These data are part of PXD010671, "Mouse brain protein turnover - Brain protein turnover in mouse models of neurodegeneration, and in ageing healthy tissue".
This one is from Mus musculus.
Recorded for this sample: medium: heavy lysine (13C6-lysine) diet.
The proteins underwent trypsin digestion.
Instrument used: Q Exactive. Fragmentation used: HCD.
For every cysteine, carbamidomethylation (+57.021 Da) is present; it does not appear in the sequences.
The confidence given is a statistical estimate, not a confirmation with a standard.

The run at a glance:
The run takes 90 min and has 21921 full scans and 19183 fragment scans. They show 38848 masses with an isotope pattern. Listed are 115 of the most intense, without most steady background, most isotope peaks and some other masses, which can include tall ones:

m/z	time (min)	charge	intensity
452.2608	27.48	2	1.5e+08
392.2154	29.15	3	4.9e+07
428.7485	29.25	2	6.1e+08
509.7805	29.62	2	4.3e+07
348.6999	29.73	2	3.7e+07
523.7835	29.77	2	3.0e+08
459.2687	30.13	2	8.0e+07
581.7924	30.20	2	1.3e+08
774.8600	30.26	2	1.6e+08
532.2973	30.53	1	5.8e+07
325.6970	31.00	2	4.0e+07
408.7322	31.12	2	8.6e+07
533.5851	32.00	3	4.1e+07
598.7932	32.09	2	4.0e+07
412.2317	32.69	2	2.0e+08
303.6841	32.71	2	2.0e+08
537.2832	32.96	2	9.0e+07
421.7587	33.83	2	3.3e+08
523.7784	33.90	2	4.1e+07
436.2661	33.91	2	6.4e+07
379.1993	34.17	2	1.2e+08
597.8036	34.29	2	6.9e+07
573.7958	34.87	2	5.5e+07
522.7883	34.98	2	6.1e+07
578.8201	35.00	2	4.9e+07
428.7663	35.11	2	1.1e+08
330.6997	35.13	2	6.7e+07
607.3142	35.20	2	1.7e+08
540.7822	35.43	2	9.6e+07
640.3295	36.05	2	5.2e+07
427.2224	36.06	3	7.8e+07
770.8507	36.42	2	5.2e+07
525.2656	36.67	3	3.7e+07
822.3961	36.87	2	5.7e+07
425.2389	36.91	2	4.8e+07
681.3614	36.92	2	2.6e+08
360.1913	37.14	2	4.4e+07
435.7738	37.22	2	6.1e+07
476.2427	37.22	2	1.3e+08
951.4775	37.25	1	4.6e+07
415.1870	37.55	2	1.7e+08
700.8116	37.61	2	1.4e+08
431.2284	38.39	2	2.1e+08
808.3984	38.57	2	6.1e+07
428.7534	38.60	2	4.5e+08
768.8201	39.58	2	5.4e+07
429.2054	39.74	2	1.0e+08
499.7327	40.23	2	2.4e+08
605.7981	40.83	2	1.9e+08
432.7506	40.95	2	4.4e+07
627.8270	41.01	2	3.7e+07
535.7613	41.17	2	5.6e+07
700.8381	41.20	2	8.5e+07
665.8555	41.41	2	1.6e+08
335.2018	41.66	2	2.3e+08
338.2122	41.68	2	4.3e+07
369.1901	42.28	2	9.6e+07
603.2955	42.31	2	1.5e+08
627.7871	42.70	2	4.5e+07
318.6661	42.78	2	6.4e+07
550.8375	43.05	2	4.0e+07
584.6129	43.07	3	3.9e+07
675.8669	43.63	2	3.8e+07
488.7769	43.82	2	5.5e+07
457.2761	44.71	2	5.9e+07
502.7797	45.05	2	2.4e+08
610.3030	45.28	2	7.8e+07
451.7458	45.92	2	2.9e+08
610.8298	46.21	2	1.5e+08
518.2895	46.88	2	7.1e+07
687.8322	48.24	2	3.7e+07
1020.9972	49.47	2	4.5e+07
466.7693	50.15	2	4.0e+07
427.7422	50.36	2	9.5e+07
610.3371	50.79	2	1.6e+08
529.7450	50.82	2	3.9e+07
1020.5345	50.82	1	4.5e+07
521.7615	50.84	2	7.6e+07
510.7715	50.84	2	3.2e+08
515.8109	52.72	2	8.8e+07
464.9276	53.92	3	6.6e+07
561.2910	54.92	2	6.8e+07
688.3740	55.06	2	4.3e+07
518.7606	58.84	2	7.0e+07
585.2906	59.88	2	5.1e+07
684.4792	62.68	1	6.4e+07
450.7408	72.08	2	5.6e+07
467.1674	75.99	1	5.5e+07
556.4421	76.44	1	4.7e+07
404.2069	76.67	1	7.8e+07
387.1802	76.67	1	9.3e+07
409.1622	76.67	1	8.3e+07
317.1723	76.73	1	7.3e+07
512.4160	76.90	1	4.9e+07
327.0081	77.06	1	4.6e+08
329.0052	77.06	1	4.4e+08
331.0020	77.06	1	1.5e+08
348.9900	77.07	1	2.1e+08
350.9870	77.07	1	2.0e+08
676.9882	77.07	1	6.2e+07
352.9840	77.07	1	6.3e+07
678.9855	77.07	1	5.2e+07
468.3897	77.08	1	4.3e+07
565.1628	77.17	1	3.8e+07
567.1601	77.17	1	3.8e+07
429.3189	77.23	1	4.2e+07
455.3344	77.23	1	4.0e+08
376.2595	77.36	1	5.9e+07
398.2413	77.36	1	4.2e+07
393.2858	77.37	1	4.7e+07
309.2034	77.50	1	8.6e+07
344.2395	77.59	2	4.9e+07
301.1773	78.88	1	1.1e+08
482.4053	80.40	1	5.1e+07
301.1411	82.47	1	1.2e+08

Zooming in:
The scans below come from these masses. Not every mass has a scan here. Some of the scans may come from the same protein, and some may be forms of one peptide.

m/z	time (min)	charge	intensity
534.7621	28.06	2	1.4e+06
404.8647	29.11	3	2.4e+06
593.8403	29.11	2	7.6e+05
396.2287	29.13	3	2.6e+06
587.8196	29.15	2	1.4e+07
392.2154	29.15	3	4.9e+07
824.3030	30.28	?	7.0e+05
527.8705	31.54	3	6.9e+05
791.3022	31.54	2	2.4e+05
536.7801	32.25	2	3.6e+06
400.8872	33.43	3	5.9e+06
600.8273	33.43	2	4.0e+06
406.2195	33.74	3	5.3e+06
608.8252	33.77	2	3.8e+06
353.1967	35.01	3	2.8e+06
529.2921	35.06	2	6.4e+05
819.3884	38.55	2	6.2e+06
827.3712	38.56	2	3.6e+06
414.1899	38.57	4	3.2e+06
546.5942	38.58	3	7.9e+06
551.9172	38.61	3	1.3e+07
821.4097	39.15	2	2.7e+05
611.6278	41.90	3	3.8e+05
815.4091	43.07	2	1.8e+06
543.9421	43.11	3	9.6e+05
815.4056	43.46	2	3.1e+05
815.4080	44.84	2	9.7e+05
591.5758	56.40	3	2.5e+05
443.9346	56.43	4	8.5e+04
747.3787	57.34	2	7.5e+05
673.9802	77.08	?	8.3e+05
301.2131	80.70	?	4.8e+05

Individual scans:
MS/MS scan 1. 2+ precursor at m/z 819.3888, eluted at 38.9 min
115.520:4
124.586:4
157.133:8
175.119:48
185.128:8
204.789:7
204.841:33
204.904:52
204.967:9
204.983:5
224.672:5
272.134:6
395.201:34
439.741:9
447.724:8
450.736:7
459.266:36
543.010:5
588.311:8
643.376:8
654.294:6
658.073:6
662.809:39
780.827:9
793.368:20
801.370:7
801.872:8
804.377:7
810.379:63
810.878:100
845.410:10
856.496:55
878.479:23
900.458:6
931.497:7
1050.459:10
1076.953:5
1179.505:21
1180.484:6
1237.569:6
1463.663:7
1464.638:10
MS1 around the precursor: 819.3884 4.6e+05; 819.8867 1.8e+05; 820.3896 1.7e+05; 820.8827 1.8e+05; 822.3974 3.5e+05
What each peak is: none
Peptide matches: no confident match

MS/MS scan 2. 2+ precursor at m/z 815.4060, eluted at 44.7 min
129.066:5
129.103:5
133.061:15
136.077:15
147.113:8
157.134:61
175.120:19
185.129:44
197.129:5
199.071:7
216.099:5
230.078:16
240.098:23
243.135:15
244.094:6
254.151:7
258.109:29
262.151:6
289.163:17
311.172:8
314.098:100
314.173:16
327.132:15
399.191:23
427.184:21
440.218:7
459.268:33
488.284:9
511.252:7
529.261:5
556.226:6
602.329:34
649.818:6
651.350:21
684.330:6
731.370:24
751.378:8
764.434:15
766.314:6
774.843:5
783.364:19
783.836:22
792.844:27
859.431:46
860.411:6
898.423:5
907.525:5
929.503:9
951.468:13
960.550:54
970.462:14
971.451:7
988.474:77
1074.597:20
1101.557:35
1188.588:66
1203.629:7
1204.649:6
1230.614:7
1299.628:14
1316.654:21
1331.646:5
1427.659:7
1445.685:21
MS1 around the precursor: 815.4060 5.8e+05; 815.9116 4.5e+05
What each peak is: 175.12 y1 +R; 289.16 y2 +N; 459.27 y4 +GL; 602.33 y5 +E(+14.02); 731.37 y6 +E; 859.43 y7 +Q; 988.47 y8 +E; 1101.56 y9 +I; 1188.59 y10 +S; 1316.65 y11 +Q; 1445.69 y12 +E; 185.13 b2 +AI; 314.17 b3 +E; 529.26 b5 +QS; 970.46 y8-H2O; 971.45 y8-NH3; 1299.63 y11-NH3; 649.82 y11-H2O++; 511.25 b5-H2O; 157.13 a2; 216.10 QS internal; 240.10 EQ-H2O internal; 243.14 IE internal; 258.11 EQ internal
Peptide matches: {"AIEQSIEQEE(+14.02)GLNR": "90%"}
Protein: Syntaxin-1B (Stx1b, P61264)

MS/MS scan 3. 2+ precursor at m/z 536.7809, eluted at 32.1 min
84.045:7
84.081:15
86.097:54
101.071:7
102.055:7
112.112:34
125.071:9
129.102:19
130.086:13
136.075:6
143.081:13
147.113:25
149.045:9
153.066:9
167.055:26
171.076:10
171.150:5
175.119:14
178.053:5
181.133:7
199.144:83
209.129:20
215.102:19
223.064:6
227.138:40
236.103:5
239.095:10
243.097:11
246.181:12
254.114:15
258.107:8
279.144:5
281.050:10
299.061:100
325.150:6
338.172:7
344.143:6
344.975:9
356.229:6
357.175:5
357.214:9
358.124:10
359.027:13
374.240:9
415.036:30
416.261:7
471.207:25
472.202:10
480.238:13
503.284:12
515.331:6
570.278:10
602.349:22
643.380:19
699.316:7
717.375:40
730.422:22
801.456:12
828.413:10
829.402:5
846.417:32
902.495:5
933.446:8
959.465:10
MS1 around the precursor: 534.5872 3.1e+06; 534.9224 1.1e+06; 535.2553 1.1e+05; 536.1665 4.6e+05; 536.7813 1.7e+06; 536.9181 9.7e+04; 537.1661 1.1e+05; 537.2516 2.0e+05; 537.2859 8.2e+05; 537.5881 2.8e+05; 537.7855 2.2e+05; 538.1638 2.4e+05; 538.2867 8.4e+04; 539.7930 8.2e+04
What each peak is: 147.11 y1 +K; 246.18 y2 +V; 374.24 y3 +Q; 503.28 y4 +E; 602.35 y5 +V; 717.38 y6 +D; 846.42 y7 +E; 933.45 y8 +S; 227.14 b2 +(+26.02)-LS; 471.21 b4 +ED; 570.28 b5 +V; 699.32 b6 +E; 129.10 y1-H2O; 130.09 y1-NH3; 356.23 y3-H2O; 357.21 y3-NH3; 828.41 y7-H2O; 829.40 y7-NH3; 209.13 b2-H2O; 338.17 b3-H2O; 112.11 a1; 199.14 a2; 215.10 DV internal; 258.11 EQ internal; 344.14 EDV internal; 357.18 VEQ internal; 472.20 DVEQ internal; 84.05 immonium E-H2O; 84.08 immonium K-NH3; 86.10 immonium L/I; 101.07 immonium Q; 102.06 immonium E
Peptide matches: {"(+26.02)-LSEDVEQVK": "75%"}
Protein: Syntaxin-1B (Stx1b, P61264), if the peptide is right

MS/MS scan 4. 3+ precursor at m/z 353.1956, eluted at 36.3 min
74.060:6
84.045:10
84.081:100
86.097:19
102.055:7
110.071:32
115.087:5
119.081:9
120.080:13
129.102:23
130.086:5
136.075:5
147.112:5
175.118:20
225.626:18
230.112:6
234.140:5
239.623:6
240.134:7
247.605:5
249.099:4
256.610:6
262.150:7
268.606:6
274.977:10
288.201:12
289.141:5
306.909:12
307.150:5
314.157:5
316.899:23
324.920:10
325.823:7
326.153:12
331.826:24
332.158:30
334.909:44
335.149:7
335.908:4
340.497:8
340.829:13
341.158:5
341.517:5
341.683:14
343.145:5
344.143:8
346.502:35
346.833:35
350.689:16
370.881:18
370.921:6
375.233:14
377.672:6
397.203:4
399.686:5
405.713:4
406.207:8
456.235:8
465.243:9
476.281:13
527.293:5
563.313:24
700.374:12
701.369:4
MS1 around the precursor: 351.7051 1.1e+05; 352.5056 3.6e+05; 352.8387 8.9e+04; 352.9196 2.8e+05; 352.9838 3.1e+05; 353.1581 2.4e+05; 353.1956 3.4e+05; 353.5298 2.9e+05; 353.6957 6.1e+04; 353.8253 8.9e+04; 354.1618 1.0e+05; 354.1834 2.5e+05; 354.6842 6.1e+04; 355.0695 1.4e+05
What each peak is: 175.12 y1 +R; 262.15 y2 +S; 375.23 y3 +L; 476.28 y4 +T; 563.31 y5 +S; 700.37 y6 +H; 350.69 y6++; 465.24 y8++ +TQ; 341.68 y6-H2O++; 405.71 y7-H2O++; 406.21 y7-NH3++; 456.24 y8-H2O++; 239.62 b4-NH3++; 74.06 immonium T; 84.05 immonium Q-NH3; 84.08 immonium K-NH3; 86.10 immonium L/I; 110.07 immonium H
Peptide matches: {"KTQHSTLSR": "99%"}
Protein: Syntaxin-1B (Stx1b, P61264) (or a close relative)

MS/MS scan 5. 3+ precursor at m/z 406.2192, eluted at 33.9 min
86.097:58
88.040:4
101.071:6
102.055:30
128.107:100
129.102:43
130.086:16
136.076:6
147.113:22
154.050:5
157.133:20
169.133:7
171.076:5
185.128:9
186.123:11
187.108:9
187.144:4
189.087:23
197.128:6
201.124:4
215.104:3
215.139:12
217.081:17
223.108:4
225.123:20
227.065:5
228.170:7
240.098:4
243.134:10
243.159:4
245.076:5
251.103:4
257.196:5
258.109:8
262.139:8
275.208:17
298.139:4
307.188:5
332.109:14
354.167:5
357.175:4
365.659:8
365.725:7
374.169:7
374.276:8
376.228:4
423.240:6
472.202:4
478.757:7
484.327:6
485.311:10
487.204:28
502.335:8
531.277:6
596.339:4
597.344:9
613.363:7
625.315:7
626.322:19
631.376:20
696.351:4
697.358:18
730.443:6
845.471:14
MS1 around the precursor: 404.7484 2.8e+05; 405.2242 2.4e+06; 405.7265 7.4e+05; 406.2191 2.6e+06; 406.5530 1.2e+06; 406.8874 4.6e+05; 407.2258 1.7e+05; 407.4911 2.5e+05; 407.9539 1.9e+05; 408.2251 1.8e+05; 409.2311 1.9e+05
What each peak is: 147.11 y1 +K; 275.21 y2 +K; 374.28 y3 +V; 502.34 y4 +Q; 631.38 y5 +E; 730.44 y6 +V; 365.73 y6++; 845.47 y7 +D; 423.24 y7++; 531.28 y9++ +SE; 243.13 b2 +(+42.01)-LS; 487.20 b4 +ED; 129.10 y1-H2O; 130.09 y1-NH3; 257.20 y2-H2O; 484.33 y4-H2O; 485.31 y4-NH3; 243.16 y4-NH3++; 613.36 y5-H2O; 307.19 y5-H2O++; 478.76 y8-H2O++; 225.12 b2-H2O; 354.17 b3-H2O; 128.11 a1; 215.14 a2; 187.11 DV-CO internal; 189.09 SE-CO internal; 215.10 DV internal; 217.08 SE internal; 227.07 ED-H2O internal; 228.17 VK internal; 240.10 EQ-H2O internal; 245.08 ED internal; 258.11 EQ internal; 332.11 SED internal; 357.18 VEQ internal; 472.20 DVEQ internal; 86.10 immonium L/I; 88.04 immonium D; 101.07 immonium Q; 102.06 immonium E
Peptide matches: {"(+42.01)-LSEDVEQVKK": "90%"}
Protein: Syntaxin-1B (Stx1b, P61264)

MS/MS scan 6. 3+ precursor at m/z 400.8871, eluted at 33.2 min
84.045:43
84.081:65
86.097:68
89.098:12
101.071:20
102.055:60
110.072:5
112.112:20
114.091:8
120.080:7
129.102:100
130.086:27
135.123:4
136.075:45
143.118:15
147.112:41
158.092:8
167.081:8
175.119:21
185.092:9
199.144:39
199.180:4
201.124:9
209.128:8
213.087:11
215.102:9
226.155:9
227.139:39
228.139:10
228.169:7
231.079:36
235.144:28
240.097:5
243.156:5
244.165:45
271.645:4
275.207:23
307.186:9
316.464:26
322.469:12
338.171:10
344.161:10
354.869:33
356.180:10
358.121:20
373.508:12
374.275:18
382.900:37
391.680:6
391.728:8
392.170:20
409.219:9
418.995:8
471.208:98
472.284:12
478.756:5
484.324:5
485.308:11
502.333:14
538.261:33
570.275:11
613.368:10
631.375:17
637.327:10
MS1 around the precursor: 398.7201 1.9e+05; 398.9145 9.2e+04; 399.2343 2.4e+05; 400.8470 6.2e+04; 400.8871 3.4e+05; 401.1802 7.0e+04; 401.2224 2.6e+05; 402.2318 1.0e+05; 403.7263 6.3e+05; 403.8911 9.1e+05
Relative to scan 5, the neutral mass is about 16.00 Da lighter. Recurring here: scan 5's y1, y2, y3, y4 and y5. Moved by the same mass: that scan's b2 to 227.14, b4 to 471.21.
What each peak is: 147.11 y1 +K; 275.21 y2 +K; 374.28 y3 +V; 502.33 y4 +Q; 631.38 y5 +E; 227.14 b2 +(+26.02)-LS; 356.18 b3 +E; 471.21 b4 +D; 570.28 b5 +V; 129.10 y1-H2O; 130.09 y1-NH3; 484.32 y4-H2O; 485.31 y4-NH3; 243.16 y4-NH3++; 613.37 y5-H2O; 307.19 y5-H2O++; 478.76 y8-H2O++; 209.13 b2-H2O; 338.17 b3-H2O; 112.11 a1; 199.14 a2; 84.05 immonium E-H2O; 84.08 immonium K-NH3; 86.10 immonium L/I; 101.07 immonium Q; 102.06 immonium E
Peptide matches: {"(+26.02)-LSEDVEQVKK": "90%"}
Protein: Syntaxin-1B (Stx1b, P61264)

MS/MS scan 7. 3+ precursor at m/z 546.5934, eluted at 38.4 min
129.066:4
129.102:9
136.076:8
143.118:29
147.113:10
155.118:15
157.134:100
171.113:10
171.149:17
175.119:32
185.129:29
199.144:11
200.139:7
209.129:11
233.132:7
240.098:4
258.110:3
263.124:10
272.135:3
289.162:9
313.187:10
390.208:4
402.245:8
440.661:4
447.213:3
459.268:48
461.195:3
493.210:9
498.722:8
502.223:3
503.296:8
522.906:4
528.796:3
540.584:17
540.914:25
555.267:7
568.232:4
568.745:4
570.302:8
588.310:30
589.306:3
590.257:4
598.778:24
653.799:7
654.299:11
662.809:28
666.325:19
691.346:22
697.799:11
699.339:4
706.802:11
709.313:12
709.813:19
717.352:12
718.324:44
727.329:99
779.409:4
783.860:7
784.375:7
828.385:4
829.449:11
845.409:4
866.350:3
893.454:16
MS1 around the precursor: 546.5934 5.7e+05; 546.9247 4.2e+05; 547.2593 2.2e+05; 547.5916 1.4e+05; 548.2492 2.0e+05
Against scan 2, the neutral mass is about 7.96 Da heavier. Shared peaks include scan 2's b2, y1, y2 and y4.
What each peak is: 175.12 y1 +R; 289.16 y2 +N; 402.25 y3 +L; 459.27 y4 +G; 588.31 y5 +E; 717.35 y6 +E; 845.41 y7 +Q; 498.72 y8++ +E(+21.98); 555.27 y9++ +I; 598.78 y10++ +S; 662.81 y11++ +Q; 727.33 y12++ +E; 185.13 b2 +AI; 272.14 y2-NH3; 570.30 y5-H2O; 699.34 y6-H2O; 828.39 y7-NH3; 653.80 y11-H2O++; 654.30 y11-NH3++; 718.32 y12-H2O++; 157.13 a2; 143.12 GL-CO internal; 171.11 GL internal; 240.10 EQ-H2O internal; 258.11 EQ internal
Peptide matches: {"AIEQSIEQEEGLNR and a sodium ion in place of a proton (+21.982 Da), position not fixed by the fragments": "90%"}
Protein: Syntaxin-1B (Stx1b, P61264)

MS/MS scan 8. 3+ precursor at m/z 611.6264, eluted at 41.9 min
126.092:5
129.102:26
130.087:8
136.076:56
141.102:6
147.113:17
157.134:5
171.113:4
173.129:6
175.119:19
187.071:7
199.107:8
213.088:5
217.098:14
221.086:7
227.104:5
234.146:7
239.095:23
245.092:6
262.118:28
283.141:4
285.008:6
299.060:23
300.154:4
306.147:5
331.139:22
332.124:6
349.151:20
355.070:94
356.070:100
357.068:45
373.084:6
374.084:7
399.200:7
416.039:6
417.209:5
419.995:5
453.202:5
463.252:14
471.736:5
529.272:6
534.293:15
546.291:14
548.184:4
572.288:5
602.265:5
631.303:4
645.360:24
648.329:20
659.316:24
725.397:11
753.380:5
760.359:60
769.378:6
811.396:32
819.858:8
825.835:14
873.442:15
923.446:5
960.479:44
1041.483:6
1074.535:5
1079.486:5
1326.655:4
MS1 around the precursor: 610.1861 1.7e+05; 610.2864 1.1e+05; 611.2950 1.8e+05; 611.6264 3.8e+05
What each peak is: 147.11 y1 +K; 234.15 y2 +S; 463.25 y4 +TQ; 534.29 y5 +A; 648.33 y6 +N; 811.40 y7 +Y; 1041.48 y9 +TE; 171.11 b1 +(+42.01)-K; 546.29 b4 +FVE; 645.36 b5 +V; 129.10 y1-H2O; 130.09 y1-NH3; 631.30 y6-NH3; 529.27 b4-NH3; 349.15 YNA internal; 136.08 immonium Y
Peptide matches: {"(+42.01)-KFVEVM(+15.99)TEYNATQSK": "85%"}
Protein: Syntaxin-1B (Stx1b, P61264)

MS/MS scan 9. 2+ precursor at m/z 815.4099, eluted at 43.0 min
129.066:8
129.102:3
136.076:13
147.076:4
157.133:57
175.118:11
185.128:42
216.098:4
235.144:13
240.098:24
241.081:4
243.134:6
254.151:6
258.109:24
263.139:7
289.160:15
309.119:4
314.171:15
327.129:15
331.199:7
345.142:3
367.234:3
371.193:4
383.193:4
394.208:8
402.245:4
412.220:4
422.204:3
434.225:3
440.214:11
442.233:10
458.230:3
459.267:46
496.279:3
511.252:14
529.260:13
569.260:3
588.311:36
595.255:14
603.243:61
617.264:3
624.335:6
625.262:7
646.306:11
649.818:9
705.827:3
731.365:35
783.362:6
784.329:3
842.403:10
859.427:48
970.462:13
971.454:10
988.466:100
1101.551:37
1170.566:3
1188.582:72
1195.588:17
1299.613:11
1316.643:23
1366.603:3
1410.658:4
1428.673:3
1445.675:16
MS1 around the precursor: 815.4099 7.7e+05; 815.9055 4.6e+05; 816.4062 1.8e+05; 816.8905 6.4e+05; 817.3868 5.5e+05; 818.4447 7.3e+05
The same precursor as scan 2, but 2 min earlier. A modification may sit on another residue here, which would move the fragments between the two sites. Shared peaks include scan 2's y4, y6, y7, y8, y9, y10, y11 and y12.
What each peak is: 175.12 y1 +R; 289.16 y2 +N; 402.25 y3 +L; 459.27 y4 +G; 588.31 y5 +E; 731.37 y6 +E(+14.02); 859.43 y7 +Q; 988.47 y8 +E; 1101.55 y9 +I; 1188.58 y10 +S; 1316.64 y11 +Q; 1445.68 y12 +E; 185.13 b2 +AI; 314.17 b3 +E; 442.23 b4 +Q; 529.26 b5 +S; 842.40 y7-NH3; 970.46 y8-H2O; 1170.57 y10-H2O; 1299.61 y11-NH3; 649.82 y11-H2O++; 511.25 b5-H2O; 624.34 b6-H2O; 157.13 a2; 216.10 QS internal; 240.10 EQ-H2O internal; 243.13 IE internal; 258.11 EQ internal; 327.13 EQS-H2O internal; 345.14 EQS internal; 371.19 IEQ internal
Peptide matches: {"AIEQSIEQE(+14.02)EGLNR": "90%"}
Protein: Syntaxin-1B (Stx1b, P61264)

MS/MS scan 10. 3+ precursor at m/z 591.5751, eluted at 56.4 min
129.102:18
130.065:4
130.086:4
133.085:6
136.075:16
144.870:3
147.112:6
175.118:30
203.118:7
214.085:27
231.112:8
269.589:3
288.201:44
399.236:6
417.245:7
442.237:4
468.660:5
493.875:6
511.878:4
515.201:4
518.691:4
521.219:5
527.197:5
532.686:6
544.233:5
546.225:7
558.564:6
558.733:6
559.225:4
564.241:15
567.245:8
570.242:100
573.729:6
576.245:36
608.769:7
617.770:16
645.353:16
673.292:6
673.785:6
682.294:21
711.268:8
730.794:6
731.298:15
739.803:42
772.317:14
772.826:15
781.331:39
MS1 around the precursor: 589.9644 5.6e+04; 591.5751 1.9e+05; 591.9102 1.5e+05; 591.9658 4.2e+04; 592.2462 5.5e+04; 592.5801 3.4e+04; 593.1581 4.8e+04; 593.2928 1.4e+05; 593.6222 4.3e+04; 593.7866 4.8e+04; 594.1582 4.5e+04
What each peak is: 175.12 y1 +R; 288.20 y2 +I; 417.25 y3 +E; 645.35 y5 +VE; 544.23 y8++ +FE(+37.95)Q; 617.77 y9++ +F; 682.29 y10++ +E; 739.80 y11++ +D; 399.24 y3-H2O; 608.77 y9-H2O++; 673.29 y10-H2O++; 673.79 y10-NH3++; 730.79 y11-H2O++; 731.30 y11-NH3++; 231.11 b2-CH4SO; 570.24 prec-CH4SO+++
Peptide matches: {"FM(+15.99)DEFFEQVEEIR with a calcium ion in place of two protons (+37.947 Da); the site is not settled": "90%"}
Protein: Syntaxin-1B (Stx1b, P61264) (or a close relative)

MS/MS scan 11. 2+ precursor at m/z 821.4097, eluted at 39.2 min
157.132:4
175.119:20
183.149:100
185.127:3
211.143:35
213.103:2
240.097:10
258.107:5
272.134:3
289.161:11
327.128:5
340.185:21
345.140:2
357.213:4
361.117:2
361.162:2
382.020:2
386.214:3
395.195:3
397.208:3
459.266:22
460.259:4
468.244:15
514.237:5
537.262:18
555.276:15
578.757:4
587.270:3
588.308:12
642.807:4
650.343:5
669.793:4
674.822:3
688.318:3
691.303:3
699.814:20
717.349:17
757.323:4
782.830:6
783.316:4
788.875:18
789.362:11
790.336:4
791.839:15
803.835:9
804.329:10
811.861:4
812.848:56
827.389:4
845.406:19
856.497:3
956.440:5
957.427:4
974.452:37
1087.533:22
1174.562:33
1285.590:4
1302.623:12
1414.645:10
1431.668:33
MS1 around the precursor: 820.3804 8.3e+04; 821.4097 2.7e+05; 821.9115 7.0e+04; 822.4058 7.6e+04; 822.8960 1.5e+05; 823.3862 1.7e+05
Against scan 7, this peptide measures about 4.05 Da heavier. Recurring here: scan 7's y1, y2, y4, y5, y6 and y7.
What each peak is: 175.12 y1 +R; 289.16 y2 +N; 459.27 y4 +GL; 588.31 y5 +E; 717.35 y6 +E; 845.41 y7 +Q; 974.45 y8 +E; 1087.53 y9 +I; 1174.56 y10 +S; 1302.62 y11 +Q; 1431.67 y12 +E; 211.14 b2 +(+26.02)-AI; 340.19 b3 +E; 468.24 b4 +Q; 555.28 b5 +S; 272.13 y2-NH3; 956.44 y8-H2O; 957.43 y8-NH3; 1285.59 y11-NH3; 642.81 y11-H2O++; 1414.65 y12-NH3; 537.26 b5-H2O; 650.34 b6-H2O; 183.15 a2; 240.10 EQ-H2O internal; 258.11 EQ internal; 327.13 EQS-H2O internal; 345.14 EQS internal
Peptide matches: {"(+26.02)-AIEQSIEQEEGLNR": "85%"}
Protein: Syntaxin-1B (Stx1b, P61264)

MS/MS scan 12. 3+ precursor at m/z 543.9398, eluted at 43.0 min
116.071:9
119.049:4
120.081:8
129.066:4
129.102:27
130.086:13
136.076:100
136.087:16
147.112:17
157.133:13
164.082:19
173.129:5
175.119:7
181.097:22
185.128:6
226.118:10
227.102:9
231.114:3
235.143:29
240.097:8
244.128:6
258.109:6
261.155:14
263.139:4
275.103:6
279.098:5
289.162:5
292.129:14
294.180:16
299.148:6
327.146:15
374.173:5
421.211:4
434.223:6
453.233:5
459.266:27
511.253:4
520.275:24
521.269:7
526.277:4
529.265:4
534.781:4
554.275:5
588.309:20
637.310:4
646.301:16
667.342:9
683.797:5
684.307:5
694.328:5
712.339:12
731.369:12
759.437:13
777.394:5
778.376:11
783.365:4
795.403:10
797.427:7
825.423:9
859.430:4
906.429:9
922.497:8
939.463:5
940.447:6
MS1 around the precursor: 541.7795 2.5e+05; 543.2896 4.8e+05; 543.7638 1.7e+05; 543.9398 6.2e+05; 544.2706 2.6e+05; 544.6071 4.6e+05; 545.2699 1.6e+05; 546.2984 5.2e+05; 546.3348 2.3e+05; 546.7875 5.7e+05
Same neutral mass as scan 2, at another charge, but 2 min earlier. A modification may sit on another residue here, which would move the fragments between the two sites. The peaks in common include that scan's b2, b5, y1, y2, y4, y6 and y7.
What each peak is: 175.12 y1 +R; 289.16 y2 +N; 459.27 y4 +GL; 588.31 y5 +E; 731.37 y6 +E(+14.02); 859.43 y7 +Q; 185.13 b2 +AI; 529.27 b5 +EQS; 421.21 y7-H2O++; 511.25 b5-H2O; 157.13 a2
Peptide matches: {"AIEQSIEQE(+14.02)EGLNR": "90%"}
Protein: Syntaxin-1B (Stx1b, P61264)

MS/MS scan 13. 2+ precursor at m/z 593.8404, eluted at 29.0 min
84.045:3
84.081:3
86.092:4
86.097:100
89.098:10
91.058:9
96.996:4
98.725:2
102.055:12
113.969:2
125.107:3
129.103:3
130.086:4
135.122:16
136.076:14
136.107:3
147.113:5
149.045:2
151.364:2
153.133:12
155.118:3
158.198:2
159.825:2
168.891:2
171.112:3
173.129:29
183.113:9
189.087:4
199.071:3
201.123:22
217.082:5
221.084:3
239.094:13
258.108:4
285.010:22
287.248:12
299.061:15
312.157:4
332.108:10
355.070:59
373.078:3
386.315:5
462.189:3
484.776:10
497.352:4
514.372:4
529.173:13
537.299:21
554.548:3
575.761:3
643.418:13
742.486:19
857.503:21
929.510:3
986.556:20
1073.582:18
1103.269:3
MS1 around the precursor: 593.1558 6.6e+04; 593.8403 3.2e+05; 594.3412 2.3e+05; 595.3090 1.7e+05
What each peak is: 153.13 y1 +K(+6.02); 287.25 y2 +K(+6.02); 386.32 y3 +V; 514.37 y4 +Q; 643.42 y5 +E; 742.49 y6 +V; 986.56 y8 +ED; 1073.58 y9 +S; 537.30 y9++; 201.12 b2 +LS; 135.12 y1-H2O; 136.11 y1-NH3; 497.35 y4-NH3; 484.78 y8-H2O++; 183.11 b2-H2O; 312.16 b3-H2O; 173.13 a2; 189.09 SE-CO internal; 199.07 SE-H2O internal; 217.08 SE internal; 258.11 EQ internal; 332.11 SED internal; 84.05 immonium E-H2O; 86.10 immonium L/I; 102.06 immonium E
Peptide matches: {"LSEDVEQVK(+6.02)K(+6.02)": "99%"}
Protein: Syntaxin-1B (Stx1b, P61264)

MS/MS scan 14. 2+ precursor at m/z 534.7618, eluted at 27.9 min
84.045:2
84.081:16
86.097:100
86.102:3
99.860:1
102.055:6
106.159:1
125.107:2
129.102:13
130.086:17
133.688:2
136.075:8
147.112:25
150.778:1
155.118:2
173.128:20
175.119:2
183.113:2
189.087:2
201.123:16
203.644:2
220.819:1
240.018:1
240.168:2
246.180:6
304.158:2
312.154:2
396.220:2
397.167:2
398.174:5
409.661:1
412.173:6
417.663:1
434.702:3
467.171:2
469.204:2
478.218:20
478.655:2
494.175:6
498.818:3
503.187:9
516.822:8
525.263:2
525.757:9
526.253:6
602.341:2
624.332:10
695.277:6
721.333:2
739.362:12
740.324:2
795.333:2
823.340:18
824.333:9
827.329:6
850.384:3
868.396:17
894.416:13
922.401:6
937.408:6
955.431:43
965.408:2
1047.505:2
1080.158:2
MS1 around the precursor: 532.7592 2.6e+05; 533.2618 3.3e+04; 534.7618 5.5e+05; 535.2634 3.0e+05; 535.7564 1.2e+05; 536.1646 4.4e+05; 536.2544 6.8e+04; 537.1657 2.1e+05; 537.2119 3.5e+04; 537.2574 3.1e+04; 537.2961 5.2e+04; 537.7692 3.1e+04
Compared with scan 13, this peptide measures about 118.16 Da lighter. Recurring here: scan 13's b2. Moved by the same mass, divided by the ion's charge: scan 13's y5 to 525.26 (y4 here), y6 to 624.33 (y5 here), y8 to 868.40 (y7 here), y9 to 955.43 (y8 here), y9++ to 478.22 (y8++ here).
What each peak is: 147.11 y1 +K; 246.18 y2 +V; 525.26 y4 +E(+21.98)Q; 624.33 y5 +V; 739.36 y6 +D; 868.40 y7 +E; 434.70 y7++; 955.43 y8 +S; 478.22 y8++; 201.12 b2 +LS; 695.28 b6; 823.34 b7 +Q; 922.40 b8 +V; 129.10 y1-H2O; 130.09 y1-NH3; 304.16 y5-NH3++; 721.33 y6-H2O; 850.38 y7-H2O; 937.41 y8-H2O; 469.20 y8-H2O++; 183.11 b2-H2O; 312.15 b3-H2O; 173.13 a2; 894.42 a8; 525.76 prec-H2O++; 526.25 prec-NH3++; 84.05 immonium E-H2O; 84.08 immonium K-NH3; 86.10 immonium L/I; 102.06 immonium E
Peptide matches: {"LSEDVEQVK, carrying a sodium ion in place of a proton (+21.982 Da) at an undetermined site": "90%"}
Protein: Syntaxin-1B (Stx1b, P61264)

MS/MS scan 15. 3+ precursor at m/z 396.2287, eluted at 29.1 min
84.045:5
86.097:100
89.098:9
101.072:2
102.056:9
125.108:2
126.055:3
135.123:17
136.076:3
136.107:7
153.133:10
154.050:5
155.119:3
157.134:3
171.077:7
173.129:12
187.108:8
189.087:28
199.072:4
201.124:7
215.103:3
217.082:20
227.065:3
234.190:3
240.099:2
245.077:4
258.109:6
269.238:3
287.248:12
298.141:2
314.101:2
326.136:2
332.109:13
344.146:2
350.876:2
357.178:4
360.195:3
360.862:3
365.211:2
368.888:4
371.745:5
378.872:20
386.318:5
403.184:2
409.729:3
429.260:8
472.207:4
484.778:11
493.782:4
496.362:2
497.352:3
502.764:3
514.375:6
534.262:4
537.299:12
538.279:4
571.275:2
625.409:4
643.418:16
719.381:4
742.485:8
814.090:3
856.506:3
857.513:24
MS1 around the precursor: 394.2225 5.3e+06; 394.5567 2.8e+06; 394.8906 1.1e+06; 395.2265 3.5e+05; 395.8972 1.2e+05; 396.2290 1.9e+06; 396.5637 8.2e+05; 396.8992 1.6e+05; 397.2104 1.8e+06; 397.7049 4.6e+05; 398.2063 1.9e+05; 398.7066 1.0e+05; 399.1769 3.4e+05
The same neutral mass as scan 13, in a different charge state and at about the same time. The peaks in common include that scan's b2, y1, y2, y3, y4, y5, y6 and y9++.
What each peak is: 153.13 y1 +K(+6.02); 287.25 y2 +K(+6.02); 386.32 y3 +V; 514.38 y4 +Q; 643.42 y5 +E; 742.49 y6 +V; 371.75 y6++; 857.51 y7 +D; 429.26 y7++; 493.78 y8++ +E; 537.30 y9++ +S; 201.12 b2 +LS; 135.12 y1-H2O; 136.11 y1-NH3; 269.24 y2-H2O; 496.36 y4-H2O; 497.35 y4-NH3; 625.41 y5-H2O; 484.78 y8-H2O++; 173.13 a2; 187.11 DV-CO internal; 189.09 SE-CO internal; 199.07 SE-H2O internal; 215.10 DV internal; 217.08 SE internal; 227.07 ED-H2O internal; 234.19 VK(+6.02) internal; 240.10 EQ-H2O internal; 245.08 ED internal; 258.11 EQ internal; 314.10 SED-H2O internal; 326.14 EDV-H2O internal; 332.11 SED internal; 344.15 EDV internal; 357.18 VEQ internal; 472.21 DVEQ internal; 84.05 immonium E-H2O; 86.10 immonium L/I; 101.07 immonium Q; 102.06 immonium E
Peptide matches: {"LSEDVEQVK(+6.02)K(+6.02)": "99%"}
Protein: Syntaxin-1B (Stx1b, P61264)

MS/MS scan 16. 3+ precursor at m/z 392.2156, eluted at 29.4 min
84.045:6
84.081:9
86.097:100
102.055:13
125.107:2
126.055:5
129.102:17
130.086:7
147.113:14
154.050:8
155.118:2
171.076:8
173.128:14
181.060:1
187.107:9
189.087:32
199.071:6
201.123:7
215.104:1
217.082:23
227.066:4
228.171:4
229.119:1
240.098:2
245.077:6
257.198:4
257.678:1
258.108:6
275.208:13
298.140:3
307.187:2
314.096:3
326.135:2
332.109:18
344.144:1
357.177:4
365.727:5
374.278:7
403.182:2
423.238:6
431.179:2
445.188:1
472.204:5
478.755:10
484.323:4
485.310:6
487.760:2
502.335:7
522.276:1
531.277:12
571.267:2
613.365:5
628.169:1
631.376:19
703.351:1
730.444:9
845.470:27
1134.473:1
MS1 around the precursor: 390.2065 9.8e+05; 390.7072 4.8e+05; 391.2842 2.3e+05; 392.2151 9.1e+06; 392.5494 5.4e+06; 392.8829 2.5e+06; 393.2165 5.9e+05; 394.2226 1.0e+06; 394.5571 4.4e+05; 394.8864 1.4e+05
Relative to scan 15, this peptide measures about 12.04 Da lighter. Shared peaks include scan 15's b2. Shifted by that mass: scan 15's y2 to 275.21, y3 to 374.28, y4 to 502.34, y5 to 631.38, y6 to 730.44.
What each peak is: 147.11 y1 +K; 275.21 y2 +K; 374.28 y3 +V; 502.34 y4 +Q; 631.38 y5 +E; 730.44 y6 +V; 365.73 y6++; 845.47 y7 +D; 423.24 y7++; 487.76 y8++ +E; 531.28 y9++ +S; 201.12 b2 +LS; 445.19 b4 +ED; 129.10 y1-H2O; 130.09 y1-NH3; 257.20 y2-H2O; 484.32 y4-H2O; 485.31 y4-NH3; 613.37 y5-H2O; 307.19 y5-H2O++; 478.76 y8-H2O++; 522.28 y9-H2O++; 173.13 a2; 187.11 DV-CO internal; 189.09 SE-CO internal; 199.07 SE-H2O internal; 215.10 DV internal; 217.08 SE internal; 227.07 ED-H2O internal; 228.17 VK internal; 229.12 VE internal; 240.10 EQ-H2O internal; 245.08 ED internal; 258.11 EQ internal; 314.10 SED-H2O internal; 326.14 EDV-H2O internal; 332.11 SED internal; 344.14 EDV internal; 357.18 VEQ internal; 431.18 SEDV internal; 472.20 DVEQ internal; 84.05 immonium E-H2O; 84.08 immonium K-NH3; 86.10 immonium L/I; 102.06 immonium E
Peptide matches: {"LSEDVEQVKK": "99%"}
Protein: Syntaxin-1B (Stx1b, P61264)

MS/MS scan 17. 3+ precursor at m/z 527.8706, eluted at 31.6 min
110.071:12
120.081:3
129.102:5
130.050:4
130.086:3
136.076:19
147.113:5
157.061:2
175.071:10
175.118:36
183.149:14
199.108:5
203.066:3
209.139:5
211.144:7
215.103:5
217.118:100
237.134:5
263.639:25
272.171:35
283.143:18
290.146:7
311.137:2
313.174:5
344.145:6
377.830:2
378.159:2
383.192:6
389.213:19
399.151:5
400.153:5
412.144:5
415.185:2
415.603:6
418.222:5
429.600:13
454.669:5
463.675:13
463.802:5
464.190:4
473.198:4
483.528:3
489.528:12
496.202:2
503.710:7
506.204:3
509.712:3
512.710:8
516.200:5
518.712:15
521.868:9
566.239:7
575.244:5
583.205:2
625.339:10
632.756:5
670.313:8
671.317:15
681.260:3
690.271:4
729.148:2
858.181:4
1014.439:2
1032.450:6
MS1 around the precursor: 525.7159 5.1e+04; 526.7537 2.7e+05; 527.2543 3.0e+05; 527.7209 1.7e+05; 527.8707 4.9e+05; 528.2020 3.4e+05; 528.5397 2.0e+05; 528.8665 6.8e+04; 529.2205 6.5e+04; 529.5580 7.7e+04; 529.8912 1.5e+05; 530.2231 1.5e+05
What each peak is: 175.12 y1 +R; 290.15 y2 +D; 389.21 y3 +V; 263.64 y4++ +H; 625.34 y5 +V; 313.17 y5++; 575.24 y9++; 632.76 y10++ +D; 690.27 y11++ +D; 489.53 y12+++ +S; 203.07 b2 +DS; 729.15 b6; 418.22 y7-H2O++; 566.24 y9-H2O++; 681.26 y11-H2O++; 175.07 a2; 521.87 prec-H2O+++; 110.07 immonium H
Peptide matches: {"DSDDEEEVVHVDR with a calcium ion in place of two protons (+37.947 Da); the site is not settled": "90%"}
Protein: Syntaxin-1B (Stx1b, P61264)

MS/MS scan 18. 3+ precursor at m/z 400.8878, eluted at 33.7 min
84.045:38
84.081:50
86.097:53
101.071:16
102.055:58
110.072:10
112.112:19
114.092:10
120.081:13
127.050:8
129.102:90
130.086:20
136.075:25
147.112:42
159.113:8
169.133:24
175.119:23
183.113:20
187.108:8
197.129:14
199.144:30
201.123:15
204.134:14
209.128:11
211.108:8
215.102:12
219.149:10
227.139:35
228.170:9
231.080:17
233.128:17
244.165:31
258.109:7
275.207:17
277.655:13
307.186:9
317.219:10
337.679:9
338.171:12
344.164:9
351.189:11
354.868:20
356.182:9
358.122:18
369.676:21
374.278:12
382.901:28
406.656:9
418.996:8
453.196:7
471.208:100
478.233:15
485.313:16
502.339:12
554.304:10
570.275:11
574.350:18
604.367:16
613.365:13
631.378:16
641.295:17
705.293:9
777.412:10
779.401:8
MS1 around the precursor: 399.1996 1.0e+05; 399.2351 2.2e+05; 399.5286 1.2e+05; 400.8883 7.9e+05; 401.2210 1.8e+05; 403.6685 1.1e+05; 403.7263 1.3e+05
The same precursor as scan 6. The peaks in common include that scan's b3, b4, b5, y1, y2, y3, y4 and y5.
What each peak is: 147.11 y1 +K; 275.21 y2 +K; 374.28 y3 +V; 502.34 y4 +Q; 631.38 y5 +E; 227.14 b2 +(+26.02)-LS; 356.18 b3 +E; 471.21 b4 +D; 570.28 b5 +V; 129.10 y1-H2O; 130.09 y1-NH3; 485.31 y4-NH3; 613.37 y5-H2O; 307.19 y5-H2O++; 209.13 b2-H2O; 338.17 b3-H2O; 453.20 b4-H2O; 112.11 a1; 199.14 a2; 84.05 immonium E-H2O; 84.08 immonium K-NH3; 86.10 immonium L/I; 101.07 immonium Q; 102.06 immonium E
Peptide matches: {"(+26.02)-LSEDVEQVKK": "90%"}
Protein: Syntaxin-1B (Stx1b, P61264)

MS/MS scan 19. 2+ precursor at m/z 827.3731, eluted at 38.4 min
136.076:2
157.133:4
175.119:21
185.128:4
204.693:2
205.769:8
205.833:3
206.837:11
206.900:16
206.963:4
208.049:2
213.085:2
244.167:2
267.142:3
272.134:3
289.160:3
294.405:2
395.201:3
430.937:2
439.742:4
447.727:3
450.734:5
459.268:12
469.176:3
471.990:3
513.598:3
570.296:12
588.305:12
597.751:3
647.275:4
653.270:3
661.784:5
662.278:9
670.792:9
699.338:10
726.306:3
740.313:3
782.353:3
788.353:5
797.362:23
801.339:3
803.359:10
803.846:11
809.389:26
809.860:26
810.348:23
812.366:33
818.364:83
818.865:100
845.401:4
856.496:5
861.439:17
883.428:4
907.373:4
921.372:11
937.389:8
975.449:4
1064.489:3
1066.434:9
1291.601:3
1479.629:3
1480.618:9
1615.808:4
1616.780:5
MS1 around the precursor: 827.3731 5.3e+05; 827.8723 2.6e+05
Against scan 11, the neutral mass is about 11.93 Da heavier. Shared peaks include that scan's y1, y2, y4, y5 and y7.
What each peak is: 175.12 y1 +R; 289.16 y2 +N; 459.27 y4 +GL; 588.31 y5 +E; 845.40 y7 +QE; 185.13 b2 +AI; 937.39 b8; 1066.43 b9 +E; 1479.63 b13; 272.13 y2-NH3; 570.30 y5-H2O; 699.34 y6-H2O; 726.31 y12-H2O++; 662.28 b6-H2O; 157.13 a2; 818.36 prec-H2O++; 818.87 prec-NH3++
Peptide matches: {"AIEQSIEQEEGLNR with a calcium ion in place of two protons (+37.947 Da); the site is not settled": "90%"}
Protein: Syntaxin-1B (Stx1b, P61264)

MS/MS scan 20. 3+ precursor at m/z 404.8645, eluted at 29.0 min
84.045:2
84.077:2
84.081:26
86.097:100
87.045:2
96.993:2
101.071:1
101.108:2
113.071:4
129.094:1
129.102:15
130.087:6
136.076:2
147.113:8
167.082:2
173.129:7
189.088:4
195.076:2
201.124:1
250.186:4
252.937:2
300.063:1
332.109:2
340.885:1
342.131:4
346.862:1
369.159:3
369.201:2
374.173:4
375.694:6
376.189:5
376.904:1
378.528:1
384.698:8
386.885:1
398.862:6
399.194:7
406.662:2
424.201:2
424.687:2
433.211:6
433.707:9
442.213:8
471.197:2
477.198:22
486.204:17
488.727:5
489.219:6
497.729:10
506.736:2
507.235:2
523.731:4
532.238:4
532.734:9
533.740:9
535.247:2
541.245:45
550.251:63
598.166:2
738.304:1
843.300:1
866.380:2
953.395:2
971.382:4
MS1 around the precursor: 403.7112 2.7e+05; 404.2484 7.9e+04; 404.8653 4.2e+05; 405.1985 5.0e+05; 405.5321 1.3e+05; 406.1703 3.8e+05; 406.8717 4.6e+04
Compared with scan 16, this peptide measures about 37.95 Da heavier. The peaks in common include that scan's b2 and y1. Moved by the same mass, divided by the ion's charge: scan 16's y6++ to 384.70, y7++ to 442.21, y8++ to 506.74, y9++ to 550.25.
What each peak is: 147.11 y1 +K; 384.70 y6++; 442.21 y7++ +D; 506.74 y8++ +E; 550.25 y9++ +S; 201.12 b2 +LS; 533.74 b9++; 129.10 y1-H2O; 130.09 y1-NH3; 375.69 y6-H2O++; 376.19 y6-NH3++; 433.21 y7-H2O++; 497.73 y8-H2O++; 541.25 y9-H2O++; 173.13 a2; 398.86 prec-H2O+++; 399.19 prec-NH3+++; 332.11 SED internal; 84.05 immonium E-H2O; 84.08 immonium K-NH3; 86.10 immonium L/I; 101.07 immonium Q; 101.11 immonium K; 507.24 y8++ isotope
Peptide matches: {"LSEDVEQVKK with a calcium ion in place of two protons (+37.947 Da); the site is not settled": "90%"}
Protein: Syntaxin-1B (Stx1b, P61264)

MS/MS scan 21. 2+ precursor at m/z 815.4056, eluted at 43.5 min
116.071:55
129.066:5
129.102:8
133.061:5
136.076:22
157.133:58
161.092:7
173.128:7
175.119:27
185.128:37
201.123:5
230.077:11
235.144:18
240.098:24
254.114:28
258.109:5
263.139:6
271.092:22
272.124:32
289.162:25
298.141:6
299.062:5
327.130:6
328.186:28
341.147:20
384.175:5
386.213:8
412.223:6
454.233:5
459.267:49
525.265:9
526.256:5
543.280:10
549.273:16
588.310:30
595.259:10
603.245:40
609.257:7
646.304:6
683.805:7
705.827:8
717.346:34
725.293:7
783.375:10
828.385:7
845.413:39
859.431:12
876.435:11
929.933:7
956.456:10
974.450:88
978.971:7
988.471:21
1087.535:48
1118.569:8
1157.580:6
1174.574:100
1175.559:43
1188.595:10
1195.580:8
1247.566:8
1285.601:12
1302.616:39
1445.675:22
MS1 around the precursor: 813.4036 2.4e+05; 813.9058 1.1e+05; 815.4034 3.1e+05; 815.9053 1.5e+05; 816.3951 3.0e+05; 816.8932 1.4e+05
Same precursor as scan 2. A modification may sit on another residue here, which would move the fragments between the two sites. Shared peaks include that scan's b2, y1, y2, y4 and y12.
What each peak is: 175.12 y1 +R; 289.16 y2 +N; 459.27 y4 +GL; 588.31 y5 +E; 717.35 y6 +E; 845.41 y7 +Q; 974.45 y8 +E; 1087.54 y9 +I; 1174.57 y10 +S; 1302.62 y11 +Q; 1445.68 y12 +E(+14.02); 185.13 b2 +AI; 328.19 b3 +E(+14.02); 543.28 b5 +QS; 828.39 y7-NH3; 956.46 y8-H2O; 1285.60 y11-NH3; 525.27 b5-H2O; 526.26 b5-NH3; 157.13 a2; 173.13 SI-CO internal; 201.12 SI internal; 240.10 EQ-H2O internal; 254.11 E(+14.02)Q-H2O internal; 258.11 EQ internal; 272.12 E(+14.02)Q internal
Peptide matches: {"AIE(+14.02)QSIEQEEGLNR": "90%"}
Protein: Syntaxin-1B (Stx1b, P61264)

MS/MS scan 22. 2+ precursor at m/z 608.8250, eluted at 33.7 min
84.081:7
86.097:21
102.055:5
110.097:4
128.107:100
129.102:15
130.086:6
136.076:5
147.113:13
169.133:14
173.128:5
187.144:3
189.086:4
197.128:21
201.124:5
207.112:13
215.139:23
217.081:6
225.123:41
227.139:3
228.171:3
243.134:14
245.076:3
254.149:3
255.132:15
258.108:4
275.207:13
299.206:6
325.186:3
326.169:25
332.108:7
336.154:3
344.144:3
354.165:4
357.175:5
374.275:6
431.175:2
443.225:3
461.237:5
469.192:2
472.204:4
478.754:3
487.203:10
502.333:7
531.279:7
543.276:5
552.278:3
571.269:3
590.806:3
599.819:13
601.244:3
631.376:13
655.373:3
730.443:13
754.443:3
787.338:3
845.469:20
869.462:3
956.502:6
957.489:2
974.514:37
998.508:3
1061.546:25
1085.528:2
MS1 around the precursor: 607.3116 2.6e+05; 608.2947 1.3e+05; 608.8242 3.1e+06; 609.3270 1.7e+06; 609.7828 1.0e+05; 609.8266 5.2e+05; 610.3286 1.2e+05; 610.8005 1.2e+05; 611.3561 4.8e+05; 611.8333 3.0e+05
The same neutral mass as scan 5, at another charge and at about the same time. Shared peaks include scan 5's y1, y2, y3, y4, y5, y6, y7 and y9++.
What each peak is: 147.11 y1 +K; 275.21 y2 +K; 374.28 y3 +V; 502.33 y4 +Q; 631.38 y5 +E; 730.44 y6 +V; 845.47 y7 +D; 974.51 y8 +E; 1061.55 y9 +S; 531.28 y9++; 243.13 b2 +(+42.01)-LS; 487.20 b4 +ED; 129.10 y1-H2O; 130.09 y1-NH3; 956.50 y8-H2O; 957.49 y8-NH3; 478.75 y8-H2O++; 225.12 b2-H2O; 354.17 b3-H2O; 469.19 b4-H2O; 128.11 a1; 215.14 a2; 599.82 prec-H2O++; 189.09 SE-CO internal; 217.08 SE internal; 228.17 VK internal; 245.08 ED internal; 258.11 EQ internal; 332.11 SED internal; 344.14 EDV internal; 357.18 VEQ internal; 431.18 SEDV internal; 472.20 DVEQ internal; 84.08 immonium K-NH3; 86.10 immonium L/I; 102.06 immonium E
Peptide matches: {"(+42.01)-LSEDVEQVKK": "75%"}
Protein: Syntaxin-1B (Stx1b, P61264), if the peptide is right

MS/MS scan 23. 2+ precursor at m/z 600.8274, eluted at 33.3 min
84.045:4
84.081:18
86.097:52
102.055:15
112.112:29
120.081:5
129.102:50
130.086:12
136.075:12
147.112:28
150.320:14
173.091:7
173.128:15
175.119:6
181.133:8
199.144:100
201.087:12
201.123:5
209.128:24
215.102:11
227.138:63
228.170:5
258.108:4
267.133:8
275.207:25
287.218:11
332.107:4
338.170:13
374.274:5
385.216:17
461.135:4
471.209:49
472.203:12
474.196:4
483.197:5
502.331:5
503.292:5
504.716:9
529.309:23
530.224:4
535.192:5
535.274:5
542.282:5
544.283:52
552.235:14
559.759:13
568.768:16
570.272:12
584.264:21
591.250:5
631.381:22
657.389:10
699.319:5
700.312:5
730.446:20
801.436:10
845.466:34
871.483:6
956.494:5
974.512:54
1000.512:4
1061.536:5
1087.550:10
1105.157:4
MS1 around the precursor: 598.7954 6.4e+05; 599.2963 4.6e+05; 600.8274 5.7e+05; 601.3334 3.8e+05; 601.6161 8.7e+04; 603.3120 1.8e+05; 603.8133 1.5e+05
What each peak is: 147.11 y1 +K; 275.21 y2 +K; 374.27 y3 +V; 502.33 y4 +Q; 631.38 y5 +E; 730.45 y6 +V; 845.47 y7 +D; 974.51 y8 +E; 1061.54 y9 +S; 227.14 b2 +(+26.02)-LS; 471.21 b4 +ED; 570.27 b5 +V; 699.32 b6 +E; 129.10 y1-H2O; 130.09 y1-NH3; 956.49 y8-H2O; 209.13 b2-H2O; 338.17 b3-H2O; 112.11 a1; 199.14 a2; 542.28 a5; 215.10 DV internal; 228.17 VK internal; 258.11 EQ internal; 332.11 SED internal; 472.20 DVEQ internal; 84.05 immonium E-H2O; 84.08 immonium K-NH3; 86.10 immonium L/I; 102.06 immonium E
Peptide matches: {"(+26.02)-LSEDVEQVKK": "25%"}
Protein: Syntaxin-1B (Stx1b, P61264), if the peptide is right

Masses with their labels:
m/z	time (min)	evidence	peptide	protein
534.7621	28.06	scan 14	LSEDVEQVK with a sodium ion in place of a proton (+21.982 Da); the site is not settled	Stx1b
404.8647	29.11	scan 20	LSEDVEQVKK with a calcium ion in place of two protons (+37.947 Da) (unlocalised)	Stx1b
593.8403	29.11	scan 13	LSEDVEQVK(+6.02)K(+6.02)	Stx1b
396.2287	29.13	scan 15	LSEDVEQVK(+6.02)K(+6.02)	Stx1b
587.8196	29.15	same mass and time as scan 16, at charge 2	LSEDVEQVKK	Stx1b
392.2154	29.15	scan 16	LSEDVEQVKK	Stx1b
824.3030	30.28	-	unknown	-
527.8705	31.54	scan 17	DSDDEEEVVHVDR plus a calcium ion in place of two protons (+37.947 Da), site not determined	Stx1b
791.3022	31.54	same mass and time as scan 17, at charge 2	DSDDEEEVVHVDR, carrying a calcium ion in place of two protons (+37.947 Da) at an undetermined site	Stx1b
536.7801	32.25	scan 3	(+26.02)-LSEDVEQVK (uncertain)	Stx1b, if the peptide is right
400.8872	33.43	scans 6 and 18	(+26.02)-LSEDVEQVKK	Stx1b
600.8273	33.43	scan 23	(+26.02)-LSEDVEQVKK (only a guess)	Stx1b, if the peptide is right
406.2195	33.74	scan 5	(+42.01)-LSEDVEQVKK	Stx1b
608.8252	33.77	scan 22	(+42.01)-LSEDVEQVKK (uncertain)	Stx1b, if the peptide is right
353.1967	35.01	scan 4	KTQHSTLSR	Stx1b (or a close relative)
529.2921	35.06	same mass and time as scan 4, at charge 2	KTQHSTLSR	Stx1b (or a close relative)
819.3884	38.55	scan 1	unknown	-
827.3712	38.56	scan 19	AIEQSIEQEEGLNR with a calcium ion in place of two protons (+37.947 Da) (unlocalised)	Stx1b
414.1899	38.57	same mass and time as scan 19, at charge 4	AIEQSIEQEEGLNR, carrying a calcium ion in place of two protons (+37.947 Da) at an undetermined site	Stx1b
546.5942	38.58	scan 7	AIEQSIEQEEGLNR with a sodium ion in place of a proton (+21.982 Da); the site is not settled	Stx1b
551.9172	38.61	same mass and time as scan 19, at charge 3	AIEQSIEQEEGLNR plus a calcium ion in place of two protons (+37.947 Da), site not determined	Stx1b
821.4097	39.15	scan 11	(+26.02)-AIEQSIEQEEGLNR	Stx1b
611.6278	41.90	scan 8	(+42.01)-KFVEVM(+15.99)TEYNATQSK	Stx1b
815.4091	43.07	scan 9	AIEQSIEQE(+14.02)EGLNR	Stx1b
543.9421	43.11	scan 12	AIEQSIEQE(+14.02)EGLNR	Stx1b
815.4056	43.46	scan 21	AIE(+14.02)QSIEQEEGLNR	Stx1b
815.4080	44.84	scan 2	AIEQSIEQEE(+14.02)GLNR	Stx1b
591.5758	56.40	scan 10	FM(+15.99)DEFFEQVEEIR and a calcium ion in place of two protons (+37.947 Da), position not fixed by the fragments	Stx1b (or a close relative)
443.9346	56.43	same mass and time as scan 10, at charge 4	FM(+15.99)DEFFEQVEEIR, carrying a calcium ion in place of two protons (+37.947 Da) at an undetermined site	Stx1b (or a close relative)
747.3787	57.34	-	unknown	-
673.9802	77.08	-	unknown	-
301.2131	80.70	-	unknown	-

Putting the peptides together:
- Scans 2, 4, 5, 6, 7, 8, 9, 10, 11, 12, 13, 14, 15, 16, 17, 18, 19, 20 and 21: 7 peptides of Syntaxin-1B (Stx1b, P61264). These scans cover residues 13-25, 28-40, 46-55, 94-107 and 116-139 of its 288 residues. 2 of the peptides could also come from a close relative. Scans 3, 22 and 23 may belong here too.